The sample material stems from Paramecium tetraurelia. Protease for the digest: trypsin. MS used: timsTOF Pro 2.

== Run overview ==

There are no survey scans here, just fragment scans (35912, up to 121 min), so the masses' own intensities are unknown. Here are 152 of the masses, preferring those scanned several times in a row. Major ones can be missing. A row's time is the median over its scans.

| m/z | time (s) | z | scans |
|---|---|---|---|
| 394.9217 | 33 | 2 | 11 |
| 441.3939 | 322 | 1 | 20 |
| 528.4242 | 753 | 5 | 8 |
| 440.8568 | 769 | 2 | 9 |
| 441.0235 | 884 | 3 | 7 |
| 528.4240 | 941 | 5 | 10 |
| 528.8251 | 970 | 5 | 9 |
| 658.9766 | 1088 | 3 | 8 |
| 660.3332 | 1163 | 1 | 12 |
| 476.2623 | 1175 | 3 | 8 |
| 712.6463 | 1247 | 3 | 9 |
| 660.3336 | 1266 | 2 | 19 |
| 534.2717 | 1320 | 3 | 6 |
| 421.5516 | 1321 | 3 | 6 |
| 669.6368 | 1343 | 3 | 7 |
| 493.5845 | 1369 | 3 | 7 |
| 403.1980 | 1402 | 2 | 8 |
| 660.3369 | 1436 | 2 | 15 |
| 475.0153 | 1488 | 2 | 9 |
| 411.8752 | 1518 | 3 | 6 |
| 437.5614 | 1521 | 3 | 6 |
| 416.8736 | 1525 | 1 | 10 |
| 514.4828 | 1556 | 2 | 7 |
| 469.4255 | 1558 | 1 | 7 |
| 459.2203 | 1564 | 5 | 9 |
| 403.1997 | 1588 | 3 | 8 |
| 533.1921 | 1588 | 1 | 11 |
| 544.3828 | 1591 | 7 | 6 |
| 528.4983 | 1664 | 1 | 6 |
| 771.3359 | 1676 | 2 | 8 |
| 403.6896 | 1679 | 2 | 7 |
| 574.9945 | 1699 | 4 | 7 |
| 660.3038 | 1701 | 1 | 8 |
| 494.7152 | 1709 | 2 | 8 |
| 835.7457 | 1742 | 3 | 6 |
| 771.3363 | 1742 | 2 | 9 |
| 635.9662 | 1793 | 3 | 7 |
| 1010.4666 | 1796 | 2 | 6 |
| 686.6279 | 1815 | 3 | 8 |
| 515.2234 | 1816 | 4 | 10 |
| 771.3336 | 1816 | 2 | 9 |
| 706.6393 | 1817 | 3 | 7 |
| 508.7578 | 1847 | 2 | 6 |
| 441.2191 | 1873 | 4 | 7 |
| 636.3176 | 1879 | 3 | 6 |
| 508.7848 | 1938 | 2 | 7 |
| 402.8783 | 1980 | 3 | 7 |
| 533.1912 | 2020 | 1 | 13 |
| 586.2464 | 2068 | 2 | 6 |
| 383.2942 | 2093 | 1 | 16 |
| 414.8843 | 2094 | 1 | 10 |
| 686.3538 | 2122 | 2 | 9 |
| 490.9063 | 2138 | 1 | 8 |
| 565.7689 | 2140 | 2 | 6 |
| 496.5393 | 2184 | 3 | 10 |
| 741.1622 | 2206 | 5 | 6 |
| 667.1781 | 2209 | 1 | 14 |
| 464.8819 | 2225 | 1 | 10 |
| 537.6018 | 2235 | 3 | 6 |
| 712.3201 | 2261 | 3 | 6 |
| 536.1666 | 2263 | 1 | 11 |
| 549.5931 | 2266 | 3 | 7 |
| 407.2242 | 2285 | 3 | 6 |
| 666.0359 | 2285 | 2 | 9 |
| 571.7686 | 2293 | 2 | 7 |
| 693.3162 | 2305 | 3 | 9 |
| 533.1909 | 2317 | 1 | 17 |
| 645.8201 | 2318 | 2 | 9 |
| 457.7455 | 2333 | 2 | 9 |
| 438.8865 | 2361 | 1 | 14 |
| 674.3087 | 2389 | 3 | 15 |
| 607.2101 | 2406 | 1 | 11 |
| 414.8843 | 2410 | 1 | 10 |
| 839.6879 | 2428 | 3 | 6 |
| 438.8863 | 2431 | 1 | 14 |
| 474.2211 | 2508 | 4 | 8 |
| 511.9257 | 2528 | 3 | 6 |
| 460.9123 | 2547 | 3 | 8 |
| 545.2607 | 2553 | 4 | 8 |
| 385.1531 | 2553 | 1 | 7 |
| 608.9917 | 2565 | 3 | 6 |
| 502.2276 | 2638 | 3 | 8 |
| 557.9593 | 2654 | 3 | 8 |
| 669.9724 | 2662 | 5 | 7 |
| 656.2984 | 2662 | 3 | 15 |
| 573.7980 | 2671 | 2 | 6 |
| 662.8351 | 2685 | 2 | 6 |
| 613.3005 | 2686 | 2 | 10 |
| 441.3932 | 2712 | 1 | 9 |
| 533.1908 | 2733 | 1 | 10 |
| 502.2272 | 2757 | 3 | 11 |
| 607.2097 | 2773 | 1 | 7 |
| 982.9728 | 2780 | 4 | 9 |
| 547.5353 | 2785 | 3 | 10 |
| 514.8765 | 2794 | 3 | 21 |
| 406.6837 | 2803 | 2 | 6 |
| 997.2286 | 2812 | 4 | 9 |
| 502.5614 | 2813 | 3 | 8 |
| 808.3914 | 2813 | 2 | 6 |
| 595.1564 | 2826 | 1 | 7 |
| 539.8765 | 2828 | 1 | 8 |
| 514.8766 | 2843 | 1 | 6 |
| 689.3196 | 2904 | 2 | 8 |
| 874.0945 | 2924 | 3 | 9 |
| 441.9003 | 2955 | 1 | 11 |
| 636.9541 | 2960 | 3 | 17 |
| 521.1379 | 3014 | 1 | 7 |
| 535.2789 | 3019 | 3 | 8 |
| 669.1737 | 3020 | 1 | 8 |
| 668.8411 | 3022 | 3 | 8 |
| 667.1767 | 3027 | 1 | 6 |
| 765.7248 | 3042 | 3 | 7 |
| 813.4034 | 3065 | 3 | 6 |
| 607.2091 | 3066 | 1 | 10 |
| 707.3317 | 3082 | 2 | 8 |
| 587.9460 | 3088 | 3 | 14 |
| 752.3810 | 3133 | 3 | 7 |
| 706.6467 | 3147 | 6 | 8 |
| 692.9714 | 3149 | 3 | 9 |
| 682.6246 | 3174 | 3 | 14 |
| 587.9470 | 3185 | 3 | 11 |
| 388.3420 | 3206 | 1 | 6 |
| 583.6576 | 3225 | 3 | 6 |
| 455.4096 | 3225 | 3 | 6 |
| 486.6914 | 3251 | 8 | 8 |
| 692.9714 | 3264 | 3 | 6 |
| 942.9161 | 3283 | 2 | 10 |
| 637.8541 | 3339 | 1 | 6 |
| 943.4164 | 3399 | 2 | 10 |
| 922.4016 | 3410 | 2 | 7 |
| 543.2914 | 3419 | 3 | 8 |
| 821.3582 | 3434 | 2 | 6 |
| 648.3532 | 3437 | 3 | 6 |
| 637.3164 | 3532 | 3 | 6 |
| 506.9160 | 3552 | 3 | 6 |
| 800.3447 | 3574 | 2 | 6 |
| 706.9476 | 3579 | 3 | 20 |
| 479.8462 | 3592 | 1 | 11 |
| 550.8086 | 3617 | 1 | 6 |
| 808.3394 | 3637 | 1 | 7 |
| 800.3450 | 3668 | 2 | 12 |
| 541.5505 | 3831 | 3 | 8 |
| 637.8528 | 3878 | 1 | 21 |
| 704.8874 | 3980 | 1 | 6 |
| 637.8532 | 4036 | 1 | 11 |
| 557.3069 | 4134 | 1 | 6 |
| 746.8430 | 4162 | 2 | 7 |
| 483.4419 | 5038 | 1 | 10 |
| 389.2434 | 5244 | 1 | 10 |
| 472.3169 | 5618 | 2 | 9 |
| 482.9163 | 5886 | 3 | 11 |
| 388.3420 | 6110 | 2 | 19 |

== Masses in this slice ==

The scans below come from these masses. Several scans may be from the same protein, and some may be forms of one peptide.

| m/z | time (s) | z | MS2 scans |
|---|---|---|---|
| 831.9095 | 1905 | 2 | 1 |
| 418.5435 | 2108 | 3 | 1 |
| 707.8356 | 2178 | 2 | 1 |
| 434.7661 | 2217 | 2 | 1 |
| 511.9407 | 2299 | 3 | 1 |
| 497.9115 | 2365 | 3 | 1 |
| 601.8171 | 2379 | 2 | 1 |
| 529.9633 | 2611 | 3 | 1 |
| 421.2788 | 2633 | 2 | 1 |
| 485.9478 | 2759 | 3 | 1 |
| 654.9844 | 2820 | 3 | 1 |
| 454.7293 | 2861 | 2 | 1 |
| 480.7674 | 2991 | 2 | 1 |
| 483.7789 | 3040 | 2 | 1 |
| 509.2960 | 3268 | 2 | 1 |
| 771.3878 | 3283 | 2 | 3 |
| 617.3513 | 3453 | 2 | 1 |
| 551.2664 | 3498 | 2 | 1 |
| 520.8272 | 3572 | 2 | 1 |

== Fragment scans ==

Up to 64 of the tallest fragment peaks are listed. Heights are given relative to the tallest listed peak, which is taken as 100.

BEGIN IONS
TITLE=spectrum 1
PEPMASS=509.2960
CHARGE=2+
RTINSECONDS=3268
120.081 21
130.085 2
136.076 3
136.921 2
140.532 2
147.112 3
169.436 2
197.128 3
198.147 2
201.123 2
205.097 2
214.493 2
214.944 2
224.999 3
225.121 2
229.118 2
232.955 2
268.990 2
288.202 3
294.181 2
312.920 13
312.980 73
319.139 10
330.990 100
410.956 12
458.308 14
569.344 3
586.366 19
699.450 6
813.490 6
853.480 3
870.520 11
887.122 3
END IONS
What each peak is: y2 (288.202) | y4 (458.308) | y5 (586.366) | y6 (699.450) | y7 (813.490) | y8 (870.520) | b2 (205.097) | b3 (319.139) | y5-NH3 (569.344) | y8-NH3 (853.480) | imm F (120.081)
Candidates, best first:
1. FGNLQGILR: 0.99
Source protein: H-type lectin domain-containing protein (GSPATT00024646001, A0E9E8)

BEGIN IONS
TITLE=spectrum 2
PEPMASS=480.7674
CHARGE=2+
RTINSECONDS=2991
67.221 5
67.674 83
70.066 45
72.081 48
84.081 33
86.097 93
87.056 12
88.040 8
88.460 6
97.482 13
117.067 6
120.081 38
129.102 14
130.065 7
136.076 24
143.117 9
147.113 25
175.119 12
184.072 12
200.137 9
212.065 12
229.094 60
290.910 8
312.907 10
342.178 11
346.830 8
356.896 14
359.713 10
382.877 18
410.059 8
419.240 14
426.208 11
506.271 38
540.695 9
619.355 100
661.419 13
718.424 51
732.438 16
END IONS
What each peak is: y1 (175.119) | y3 (419.240) | y4 (506.271) | y5 (619.355) | y6 (732.438) | b2 (229.094) | b3 (342.178) | b2-NH3 (212.065) | a1 (87.056) | imm P (70.066) | imm L/I (86.097) | imm F (120.081)
Candidates, best first:
1. NNILSPFR: 0.99
Source protein: H-type lectin domain-containing protein (GSPATT00024646001, A0E9E8)

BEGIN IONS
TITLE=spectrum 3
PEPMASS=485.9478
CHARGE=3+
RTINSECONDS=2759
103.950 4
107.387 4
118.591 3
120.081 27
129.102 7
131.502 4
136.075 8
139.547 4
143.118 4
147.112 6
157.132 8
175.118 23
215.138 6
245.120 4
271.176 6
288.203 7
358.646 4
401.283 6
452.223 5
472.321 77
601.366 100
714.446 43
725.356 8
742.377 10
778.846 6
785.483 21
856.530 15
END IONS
What each peak is: y1 (175.118) | y2 (288.203) | y3 (401.283) | y4 (472.321) | y5 (601.366) | y6 (714.446) | y7 (785.483) | y8 (856.530) | b8 (742.377) | y2-NH3 (271.176) | b2-H2O^2 (120.081) | b8-NH3 (725.356)
Candidates, best first:
1. QKGQSAAALEAILR: 0.99
Source protein: a variant or close relative of 40S ribosomal protein S21 (GSPATT00016116001, A0C1X5)

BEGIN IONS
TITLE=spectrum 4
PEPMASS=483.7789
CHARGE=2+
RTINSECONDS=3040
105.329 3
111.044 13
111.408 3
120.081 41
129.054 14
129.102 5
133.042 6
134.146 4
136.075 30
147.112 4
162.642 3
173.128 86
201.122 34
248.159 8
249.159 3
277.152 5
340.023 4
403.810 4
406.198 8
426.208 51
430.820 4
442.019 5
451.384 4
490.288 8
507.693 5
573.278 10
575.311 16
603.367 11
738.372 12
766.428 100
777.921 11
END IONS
What each peak is: y1 (147.112) | y2 (248.159) | y4 (490.288) | y5 (603.367) | y6 (766.428) | b2 (201.122) | y1-H2O (129.102) | a2 (173.128) | int LY-CO (249.159) | int LY (277.152) | int YLE (406.198) | imm Y (136.075)
Candidates, best first:
1. SLYLELTK: 0.98
Source protein: Uncharacterized protein (GSPATT00003915001, A0ECM9)

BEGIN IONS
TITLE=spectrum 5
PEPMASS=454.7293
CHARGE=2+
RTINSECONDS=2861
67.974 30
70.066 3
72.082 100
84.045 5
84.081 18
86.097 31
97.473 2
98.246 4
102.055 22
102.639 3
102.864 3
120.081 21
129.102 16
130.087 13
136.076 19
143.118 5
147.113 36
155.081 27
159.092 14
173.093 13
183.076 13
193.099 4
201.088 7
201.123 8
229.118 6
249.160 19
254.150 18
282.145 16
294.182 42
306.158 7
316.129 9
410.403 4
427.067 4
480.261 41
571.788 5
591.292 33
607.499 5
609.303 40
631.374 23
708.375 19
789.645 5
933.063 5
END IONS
What each peak is: y1 (147.113) | y2 (294.182) | y3 (480.261) | y4 (609.303) | y5 (708.375) | b2 (201.088) | y1-H2O (129.102) | y1-NH3 (130.087) | y4-H2O (591.292) | b2-H2O (183.076) | b3-H2O (282.145) | a1 (102.055) | a2 (173.093) | int VE-CO (201.123) | int VE (229.118) | int EW (316.129) | imm V (72.082) | imm E-H2O (84.045) | imm K-NH3 (84.081) | imm F (120.081) | imm W (159.092)
Candidates, best first:
1. EAVEWFK: 0.95
Source protein: 60S ribosomal protein L11 (GSPATT00037043001, A0CBU3)

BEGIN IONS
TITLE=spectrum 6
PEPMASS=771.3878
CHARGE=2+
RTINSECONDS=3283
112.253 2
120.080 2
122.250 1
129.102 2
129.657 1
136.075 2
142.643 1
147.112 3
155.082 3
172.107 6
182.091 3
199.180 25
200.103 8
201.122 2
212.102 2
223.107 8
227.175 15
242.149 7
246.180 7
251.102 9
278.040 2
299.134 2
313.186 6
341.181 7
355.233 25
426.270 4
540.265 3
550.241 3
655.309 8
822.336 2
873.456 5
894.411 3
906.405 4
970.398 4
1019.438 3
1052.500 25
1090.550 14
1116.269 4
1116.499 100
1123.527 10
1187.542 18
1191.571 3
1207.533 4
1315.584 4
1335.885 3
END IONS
What each peak is: y1 (147.112) | y2 (246.180) | y5 (655.309) | y8 (1019.438) | y9 (1116.499) | y10 (1187.542) | y11 (1315.584) | b2 (227.175) | b3 (355.233) | b4 (426.270) | y1-H2O (129.102) | y9-CH4SO (1052.500) | y9-NH3^2 (550.241) | a2 (199.180) | int QA-CO (172.107) | int QA (200.103) | int PN (212.102) | int SY-CO (223.107) | int IQ (242.149) | int SY (251.102) | int PNS (299.134) | int IQA (313.186) | imm F (120.080) | imm Y (136.075)
Candidates, best first:
1. LIQAPNSYFM[Oxidation]DVK: 0.99
Source protein: 40S ribosomal protein S27 (GSPATT00014084001, A0BEL6)

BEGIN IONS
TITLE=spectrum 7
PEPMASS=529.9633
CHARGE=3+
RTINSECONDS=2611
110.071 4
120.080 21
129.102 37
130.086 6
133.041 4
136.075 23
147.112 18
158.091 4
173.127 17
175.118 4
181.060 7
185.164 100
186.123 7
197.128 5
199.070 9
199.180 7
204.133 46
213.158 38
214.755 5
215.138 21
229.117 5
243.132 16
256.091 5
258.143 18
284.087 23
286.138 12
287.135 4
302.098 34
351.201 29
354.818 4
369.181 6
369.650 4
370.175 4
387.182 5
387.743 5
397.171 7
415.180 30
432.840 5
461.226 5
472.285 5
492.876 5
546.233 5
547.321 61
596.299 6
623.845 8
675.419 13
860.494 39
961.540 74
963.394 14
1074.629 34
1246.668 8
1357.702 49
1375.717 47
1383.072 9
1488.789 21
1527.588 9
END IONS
What each peak is: y1 (147.112) | y2 (204.133) | y3 (351.201) | y5 (547.321) | y6 (675.419) | y8 (860.494) | y9 (961.540) | y10 (1074.629) | y11 (1246.668) | y11^2 (623.845) | y12 (1375.717) | y13 (1488.789) | b2 (213.158) | y1-H2O (129.102) | y1-NH3 (130.086) | y2-H2O (186.123) | y12-H2O (1357.702) | a2 (185.164) | int PV (197.128) | int LT (215.138) | int LE (243.132) | int D[Carbamidomethyl]L-CO (258.143) | int ED[Carbamidomethyl]-H2O (284.087) | int D[Carbamidomethyl]L (286.138) | int TGQ (287.135) | int ED[Carbamidomethyl] (302.098) | int D[Carbamidomethyl]LT (387.182) | int LED[Carbamidomethyl]-H2O (397.171) | int LED[Carbamidomethyl] (415.180) | int KPVF (472.285) | imm F (120.080)
Candidates, best first:
1. VLED[Carbamidomethyl]LTGQKPVFGK: 0.85
2. other: 0.15
Source protein: 60S ribosomal protein L11 (GSPATT00037043001, A0CBU3)

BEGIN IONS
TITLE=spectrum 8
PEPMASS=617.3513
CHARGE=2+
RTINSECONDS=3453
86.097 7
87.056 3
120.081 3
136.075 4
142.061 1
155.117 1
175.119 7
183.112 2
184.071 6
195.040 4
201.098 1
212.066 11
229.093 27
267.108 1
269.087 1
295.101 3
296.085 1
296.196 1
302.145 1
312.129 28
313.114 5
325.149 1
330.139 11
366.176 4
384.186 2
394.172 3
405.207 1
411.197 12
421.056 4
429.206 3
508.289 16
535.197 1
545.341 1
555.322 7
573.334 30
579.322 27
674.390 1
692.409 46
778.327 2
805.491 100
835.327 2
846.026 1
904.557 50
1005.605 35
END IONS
What each peak is: y1 (175.119) | y4 (508.289) | y5 (579.322) | y6 (692.409) | y7 (805.491) | y8 (904.557) | y9 (1005.605) | b2 (229.093) | b3 (330.139) | b4 (429.206) | b2-NH3 (212.066) | b3-H2O (312.129) | b3-NH3 (313.114) | b4-H2O (411.197) | a1 (87.056) | a2 (201.098) | a3 (302.145) | imm L/I (86.097) | imm Y (136.075)
Candidates, best first:
1. NNTVILAGYLR: 0.99
Source protein: 40S ribosomal protein S21 (GSPATT00016116001, A0C1X5)

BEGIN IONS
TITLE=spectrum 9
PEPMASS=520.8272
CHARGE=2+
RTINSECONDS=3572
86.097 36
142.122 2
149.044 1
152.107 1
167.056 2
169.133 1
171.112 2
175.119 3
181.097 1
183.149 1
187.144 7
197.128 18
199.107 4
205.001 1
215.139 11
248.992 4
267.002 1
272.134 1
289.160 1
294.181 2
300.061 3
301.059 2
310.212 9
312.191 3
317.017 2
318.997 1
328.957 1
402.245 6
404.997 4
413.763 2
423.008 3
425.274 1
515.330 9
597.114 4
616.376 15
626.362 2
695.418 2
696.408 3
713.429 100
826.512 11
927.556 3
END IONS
What each peak is: y1 (175.119) | y2 (289.160) | y3 (402.245) | y4 (515.330) | y5 (616.376) | y6 (713.429) | y7 (826.512) | y7^2 (413.763) | y8 (927.556) | b2 (215.139) | b4 (425.274) | y2-NH3 (272.134) | y6-H2O (695.418) | y6-NH3 (696.408) | b2-H2O (197.128) | b3-H2O (310.212) | a2 (187.144) | int PT-CO (171.112) | int PT-H2O (181.097) | int PT (199.107) | int TLP-H2O (294.181) | int TLP (312.191) | imm L/I (86.097)
Candidates, best first:
1. LTLPTIINR: 0.99
Source protein: SP-RING-type domain-containing protein (GSPATT00018663001, A0DN41)

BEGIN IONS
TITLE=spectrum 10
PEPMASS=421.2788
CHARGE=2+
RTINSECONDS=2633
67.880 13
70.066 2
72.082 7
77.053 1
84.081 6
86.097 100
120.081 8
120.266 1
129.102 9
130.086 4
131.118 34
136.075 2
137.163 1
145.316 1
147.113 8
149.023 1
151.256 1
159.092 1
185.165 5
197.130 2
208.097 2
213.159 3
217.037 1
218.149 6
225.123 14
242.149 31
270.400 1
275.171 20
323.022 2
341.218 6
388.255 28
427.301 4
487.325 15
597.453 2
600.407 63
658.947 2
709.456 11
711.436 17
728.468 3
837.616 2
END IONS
What each peak is: y1 (147.113) | y2 (218.149) | y3 (275.171) | y4 (388.255) | y5 (487.325) | y6 (600.407) | y7 (728.468) | b2 (242.149) | y1-H2O (129.102) | y1-NH3 (130.086) | y7-NH3 (711.436) | b2-NH3 (225.123) | int LV-CO (185.165) | int LV (213.159) | int QLV (341.218) | imm V (72.082) | imm K-NH3 (84.081) | imm L/I (86.097)
Candidates, best first:
1. LQLVLGAK: 0.99
Source protein: 40S ribosomal protein S27 (GSPATT00014084001, A0BEL6)

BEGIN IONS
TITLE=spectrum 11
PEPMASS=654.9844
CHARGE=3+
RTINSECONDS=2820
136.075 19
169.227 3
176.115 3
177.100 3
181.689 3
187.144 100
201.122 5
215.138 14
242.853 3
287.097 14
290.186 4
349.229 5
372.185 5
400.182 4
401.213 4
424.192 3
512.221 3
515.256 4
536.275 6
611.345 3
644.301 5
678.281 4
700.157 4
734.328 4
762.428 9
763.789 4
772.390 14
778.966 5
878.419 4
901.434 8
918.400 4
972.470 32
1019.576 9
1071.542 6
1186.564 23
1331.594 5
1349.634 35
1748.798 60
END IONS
What each peak is: y3 (401.213) | y4 (515.256) | y5 (644.301) | y6 (772.390) | y7 (901.434) | y8 (972.470) | y9 (1071.542) | y9^2 (536.275) | y10 (1186.564) | y11 (1349.634) | y15 (1748.798) | b2 (215.138) | a2 (187.144) | int DGN (287.097) | int KEN (372.185) | int IDGN (400.182) | imm Y (136.075)
Candidates, best first:
1. TIDGNLYDVAEKENPER: 0.99
Source protein: Chromosome undetermined scaffold_20, whole genome shotgun sequence (GSPATT00008251001, A0CLN5)

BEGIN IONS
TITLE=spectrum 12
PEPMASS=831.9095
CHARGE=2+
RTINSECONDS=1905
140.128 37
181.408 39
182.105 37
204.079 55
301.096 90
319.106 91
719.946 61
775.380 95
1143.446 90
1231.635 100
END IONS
What each peak is: y8 (775.380) | y12 (1231.635) | b3 (319.106) | b3-H2O (301.096) | a2 (204.079)
Candidates, best first:
1. C[Carbamidomethyl]ASINTQLTTSGANPK: 0.60
2. other: 0.40
Source protein: TNFR-Cys domain-containing protein (GSPATT00032674001, A0BWA5), if the peptide is right

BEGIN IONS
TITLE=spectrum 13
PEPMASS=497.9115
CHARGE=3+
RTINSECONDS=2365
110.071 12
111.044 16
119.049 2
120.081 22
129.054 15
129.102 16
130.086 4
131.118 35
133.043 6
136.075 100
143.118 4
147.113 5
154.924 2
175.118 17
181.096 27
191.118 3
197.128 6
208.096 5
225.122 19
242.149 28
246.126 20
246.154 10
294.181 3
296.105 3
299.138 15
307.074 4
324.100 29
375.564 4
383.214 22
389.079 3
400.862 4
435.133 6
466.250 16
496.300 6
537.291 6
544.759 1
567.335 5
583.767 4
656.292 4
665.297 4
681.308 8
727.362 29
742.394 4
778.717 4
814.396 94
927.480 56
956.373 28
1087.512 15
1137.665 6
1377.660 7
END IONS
What each peak is: y1 (175.118) | y2 (246.154) | y3 (383.214) | y4 (496.300) | y5 (567.335) | y6 (727.362) | y7 (814.396) | y8 (927.480) | y9 (1087.512) | b2 (242.149) | y11-NH3^2 (681.308) | b2-NH3 (225.122) | int YC[Carbamidomethyl]-CO (296.105) | int YC[Carbamidomethyl] (324.100) | imm H (110.071) | imm C(cam) (133.043) | imm Y (136.075)
Candidates, best first:
1. LQYC[Carbamidomethyl]ISC[Carbamidomethyl]AIHAR: 0.99
Source protein: 40S ribosomal protein S26 (GSPATT00014204001, A0D870)

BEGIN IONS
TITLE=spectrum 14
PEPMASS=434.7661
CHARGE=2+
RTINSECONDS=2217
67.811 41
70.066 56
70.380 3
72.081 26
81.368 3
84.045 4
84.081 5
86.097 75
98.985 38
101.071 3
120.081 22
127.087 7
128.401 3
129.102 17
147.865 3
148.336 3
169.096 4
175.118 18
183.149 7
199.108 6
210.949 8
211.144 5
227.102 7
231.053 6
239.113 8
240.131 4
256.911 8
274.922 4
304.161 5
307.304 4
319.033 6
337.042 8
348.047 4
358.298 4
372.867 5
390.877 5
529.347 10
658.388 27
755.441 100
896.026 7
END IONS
What each peak is: y1 (175.118) | y4 (529.347) | y5 (658.388) | y6 (755.441) | b2 (211.144) | a2 (183.149) | int PE-CO (199.108) | int PE (227.102) | imm P (70.066) | imm E-H2O (84.045) | imm L/I (86.097) | imm Q (101.071)
Candidates, best first:
1. LPEQLIR: 0.90
Source protein: TATA-binding protein interacting (TIP20) domain-containing protein (GSPATT00005652001, A0BV39)

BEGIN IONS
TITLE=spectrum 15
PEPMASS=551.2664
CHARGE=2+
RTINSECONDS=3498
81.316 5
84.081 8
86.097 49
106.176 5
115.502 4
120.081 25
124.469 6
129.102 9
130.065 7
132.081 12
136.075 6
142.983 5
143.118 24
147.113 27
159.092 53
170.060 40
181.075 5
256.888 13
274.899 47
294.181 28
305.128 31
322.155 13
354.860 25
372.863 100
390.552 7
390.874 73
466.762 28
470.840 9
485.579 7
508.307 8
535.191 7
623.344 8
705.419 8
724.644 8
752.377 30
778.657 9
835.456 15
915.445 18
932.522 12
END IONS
What each peak is: y1 (147.113) | y2 (294.181) | y4 (508.307) | y5 (623.344) | y6 (752.377) | y7 (915.445) | y1-H2O (129.102) | a2 (322.155) | imm K-NH3 (84.081) | imm L/I (86.097) | imm F (120.081) | imm Y (136.075) | imm W (159.092)
Candidates, best first:
1. WYEDTIFK: 0.99
Source protein: Cwf15/Cwc15 cell cycle control protein (GSPATT00019154001, A0DPK5)

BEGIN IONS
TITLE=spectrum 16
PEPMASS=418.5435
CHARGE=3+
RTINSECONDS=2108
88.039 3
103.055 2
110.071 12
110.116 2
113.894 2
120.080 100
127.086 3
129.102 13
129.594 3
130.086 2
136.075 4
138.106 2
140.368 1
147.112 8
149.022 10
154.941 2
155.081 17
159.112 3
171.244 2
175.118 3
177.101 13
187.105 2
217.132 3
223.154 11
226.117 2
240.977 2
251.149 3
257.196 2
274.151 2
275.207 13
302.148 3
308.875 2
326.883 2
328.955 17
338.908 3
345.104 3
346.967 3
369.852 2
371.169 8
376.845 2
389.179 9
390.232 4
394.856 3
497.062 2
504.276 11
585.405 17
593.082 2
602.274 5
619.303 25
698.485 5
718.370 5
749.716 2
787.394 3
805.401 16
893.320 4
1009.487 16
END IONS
What each peak is: y1 (147.112) | y2 (275.207) | y2^2 (138.106) | y3 (390.232) | y4 (504.276) | y5 (619.303) | y6 (718.370) | y7 (805.401) | y9 (1009.487) | b3 (302.148) | y1-H2O (129.102) | y1-NH3 (130.086) | y2-H2O (257.196) | y2-NH3^2 (129.594) | y3-NH3^2 (187.105) | y5-NH3 (602.274) | y7-H2O (787.394) | a2 (217.132) | a3 (274.151) | int PG-CO (127.086) | int PG (155.081) | int DND (345.104) | int PGFS (389.179) | imm D (88.039) | imm F (120.080)
Candidates, best first:
1. FPGFSVDNDKK: 0.99
Source protein: Chromosome undetermined scaffold_20, whole genome shotgun sequence (GSPATT00008251001, A0CLN5)

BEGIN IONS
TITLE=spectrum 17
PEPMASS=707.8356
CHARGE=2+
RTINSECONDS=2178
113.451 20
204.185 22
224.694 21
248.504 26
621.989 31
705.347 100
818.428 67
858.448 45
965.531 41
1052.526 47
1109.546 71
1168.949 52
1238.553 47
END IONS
What each peak is: y6 (705.347) | y7 (818.428) | y9 (1052.526) | y10 (1109.546)
Candidates, best first:
1. ASM[Oxidation]GSFLSSEQVR: 0.90
Source protein: Proteasome subunit beta (GSPATT00008966001, A0CP58)

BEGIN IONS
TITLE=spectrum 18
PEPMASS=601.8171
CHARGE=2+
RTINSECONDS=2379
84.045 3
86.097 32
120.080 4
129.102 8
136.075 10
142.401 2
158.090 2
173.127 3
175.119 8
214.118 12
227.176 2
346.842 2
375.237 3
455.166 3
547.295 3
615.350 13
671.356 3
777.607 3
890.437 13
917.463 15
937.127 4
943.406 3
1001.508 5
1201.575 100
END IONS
What each peak is: y1 (175.119) | y4 (547.295) | y7 (890.437) | b2 (214.118) | y1-NH3 (158.090) | imm Q-NH3 (84.045) | imm F (120.080)
Candidates, best first:
1. VNVTQNPFQR: 0.90
Source protein: Actin-related protein 3-1 (arp3-1, Q3M0W3)

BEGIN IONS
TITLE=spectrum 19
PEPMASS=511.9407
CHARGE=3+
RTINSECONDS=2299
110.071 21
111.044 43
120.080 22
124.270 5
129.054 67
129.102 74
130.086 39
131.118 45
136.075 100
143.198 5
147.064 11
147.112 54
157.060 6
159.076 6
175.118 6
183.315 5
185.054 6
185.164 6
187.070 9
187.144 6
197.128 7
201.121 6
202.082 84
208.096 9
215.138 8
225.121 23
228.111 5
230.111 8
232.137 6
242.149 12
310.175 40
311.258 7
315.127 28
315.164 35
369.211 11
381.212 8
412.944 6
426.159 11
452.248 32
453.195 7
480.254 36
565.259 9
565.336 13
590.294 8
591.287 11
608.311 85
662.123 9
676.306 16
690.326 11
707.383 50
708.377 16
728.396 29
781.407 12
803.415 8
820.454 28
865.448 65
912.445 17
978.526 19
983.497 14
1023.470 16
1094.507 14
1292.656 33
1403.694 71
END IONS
What each peak is: y1 (147.112) | y2 (310.175) | y3 (381.212) | y4 (452.248) | y5 (565.336) | y6 (728.396) | y7 (865.448) | y11 (1292.656) | b2 (242.149) | y1-H2O (129.102) | y1-NH3 (130.086) | y12-NH3 (1403.694) | b2-NH3 (225.121) | int QGE (315.127) | imm H (110.071) | imm Y (136.075)
Candidates, best first:
1. IQGEQLHYIAAYK: 0.99
Source protein: SP-RING-type domain-containing protein (GSPATT00018663001, A0DN41)

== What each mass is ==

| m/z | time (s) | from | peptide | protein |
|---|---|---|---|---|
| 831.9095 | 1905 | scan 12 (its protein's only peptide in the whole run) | C[Carbamidomethyl]ASINTQLTTSGANPK (uncertain) | TNFR-Cys domain-containing protein (A0BWA5), if the peptide is right (rests on one peptide) |
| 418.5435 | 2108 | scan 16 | FPGFSVDNDKK | Chromosome undetermined scaffold_20, whole genome shotgun sequence (A0CLN5) |
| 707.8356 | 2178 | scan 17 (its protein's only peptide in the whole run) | ASM[Oxidation]GSFLSSEQVR | Proteasome subunit beta (A0CP58) (rests on one peptide) |
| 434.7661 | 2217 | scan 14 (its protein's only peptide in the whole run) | LPEQLIR | TATA-binding protein interacting (TIP20) domain-containing protein (A0BV39) (rests on one peptide) |
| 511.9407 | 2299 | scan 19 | IQGEQLHYIAAYK | SP-RING-type domain-containing protein (A0DN41) |
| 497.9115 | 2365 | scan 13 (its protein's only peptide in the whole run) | LQYC[Carbamidomethyl]ISC[Carbamidomethyl]AIHAR | 40S ribosomal protein S26 (A0D870) (rests on one peptide) |
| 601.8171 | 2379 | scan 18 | VNVTQNPFQR | arp3-1 |
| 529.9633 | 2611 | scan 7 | VLED[Carbamidomethyl]LTGQKPVFGK | 60S ribosomal protein L11 (A0CBU3) |
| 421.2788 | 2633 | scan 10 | LQLVLGAK | 40S ribosomal protein S27 (A0BEL6) |
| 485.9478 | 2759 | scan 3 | QKGQSAAALEAILR | a variant or close relative of 40S ribosomal protein S21 (A0C1X5) |
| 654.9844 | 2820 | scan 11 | TIDGNLYDVAEKENPER | Chromosome undetermined scaffold_20, whole genome shotgun sequence (A0CLN5) |
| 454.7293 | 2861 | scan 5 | EAVEWFK | 60S ribosomal protein L11 (A0CBU3) |
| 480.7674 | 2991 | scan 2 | NNILSPFR | H-type lectin domain-containing protein (A0E9E8) |
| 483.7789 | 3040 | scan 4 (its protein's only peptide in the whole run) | SLYLELTK | Uncharacterized protein (A0ECM9) (rests on one peptide) |
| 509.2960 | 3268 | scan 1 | FGNLQGILR | H-type lectin domain-containing protein (A0E9E8) |
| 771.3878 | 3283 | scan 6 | LIQAPNSYFM[Oxidation]DVK | 40S ribosomal protein S27 (A0BEL6) |
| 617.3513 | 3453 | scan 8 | NNTVILAGYLR | 40S ribosomal protein S21 (A0C1X5) |
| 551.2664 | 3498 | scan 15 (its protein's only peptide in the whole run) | WYEDTIFK | Cwf15/Cwc15 cell cycle control protein (A0DPK5) (rests on one peptide) |
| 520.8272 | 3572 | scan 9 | LTLPTIINR | SP-RING-type domain-containing protein (A0DN41) |

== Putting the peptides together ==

- Scans 1 and 2: 2 peptides of H-type lectin domain-containing protein (GSPATT00024646001, A0E9E8). These scans cover residues 218-225 and 301-309 of its 385 residues.
- Scans 3 and 8: 2 peptides of 40S ribosomal protein S21 (GSPATT00016116001, A0C1X5) or of its close relatives.
- Scans 5 and 7: 2 peptides of 60S ribosomal protein L11 (GSPATT00037043001, A0CBU3). These scans cover residues 66-79 and 188-194 of its 202 residues.
- Scans 6 and 10: 2 peptides of 40S ribosomal protein S27 (GSPATT00014084001, A0BEL6). These scans cover residues 22-34 and 69-76 of its 81 residues.
- Scans 9 and 19: 2 peptides of SP-RING-type domain-containing protein (GSPATT00018663001, A0DN41). These scans cover residues 19-27 and 314-326 of its 526 residues.
- Scans 11 and 16: 2 peptides of Chromosome undetermined scaffold_20, whole genome shotgun sequence (GSPATT00008251001, A0CLN5). These scans cover residues 124-140 and 181-191 of its 313 residues.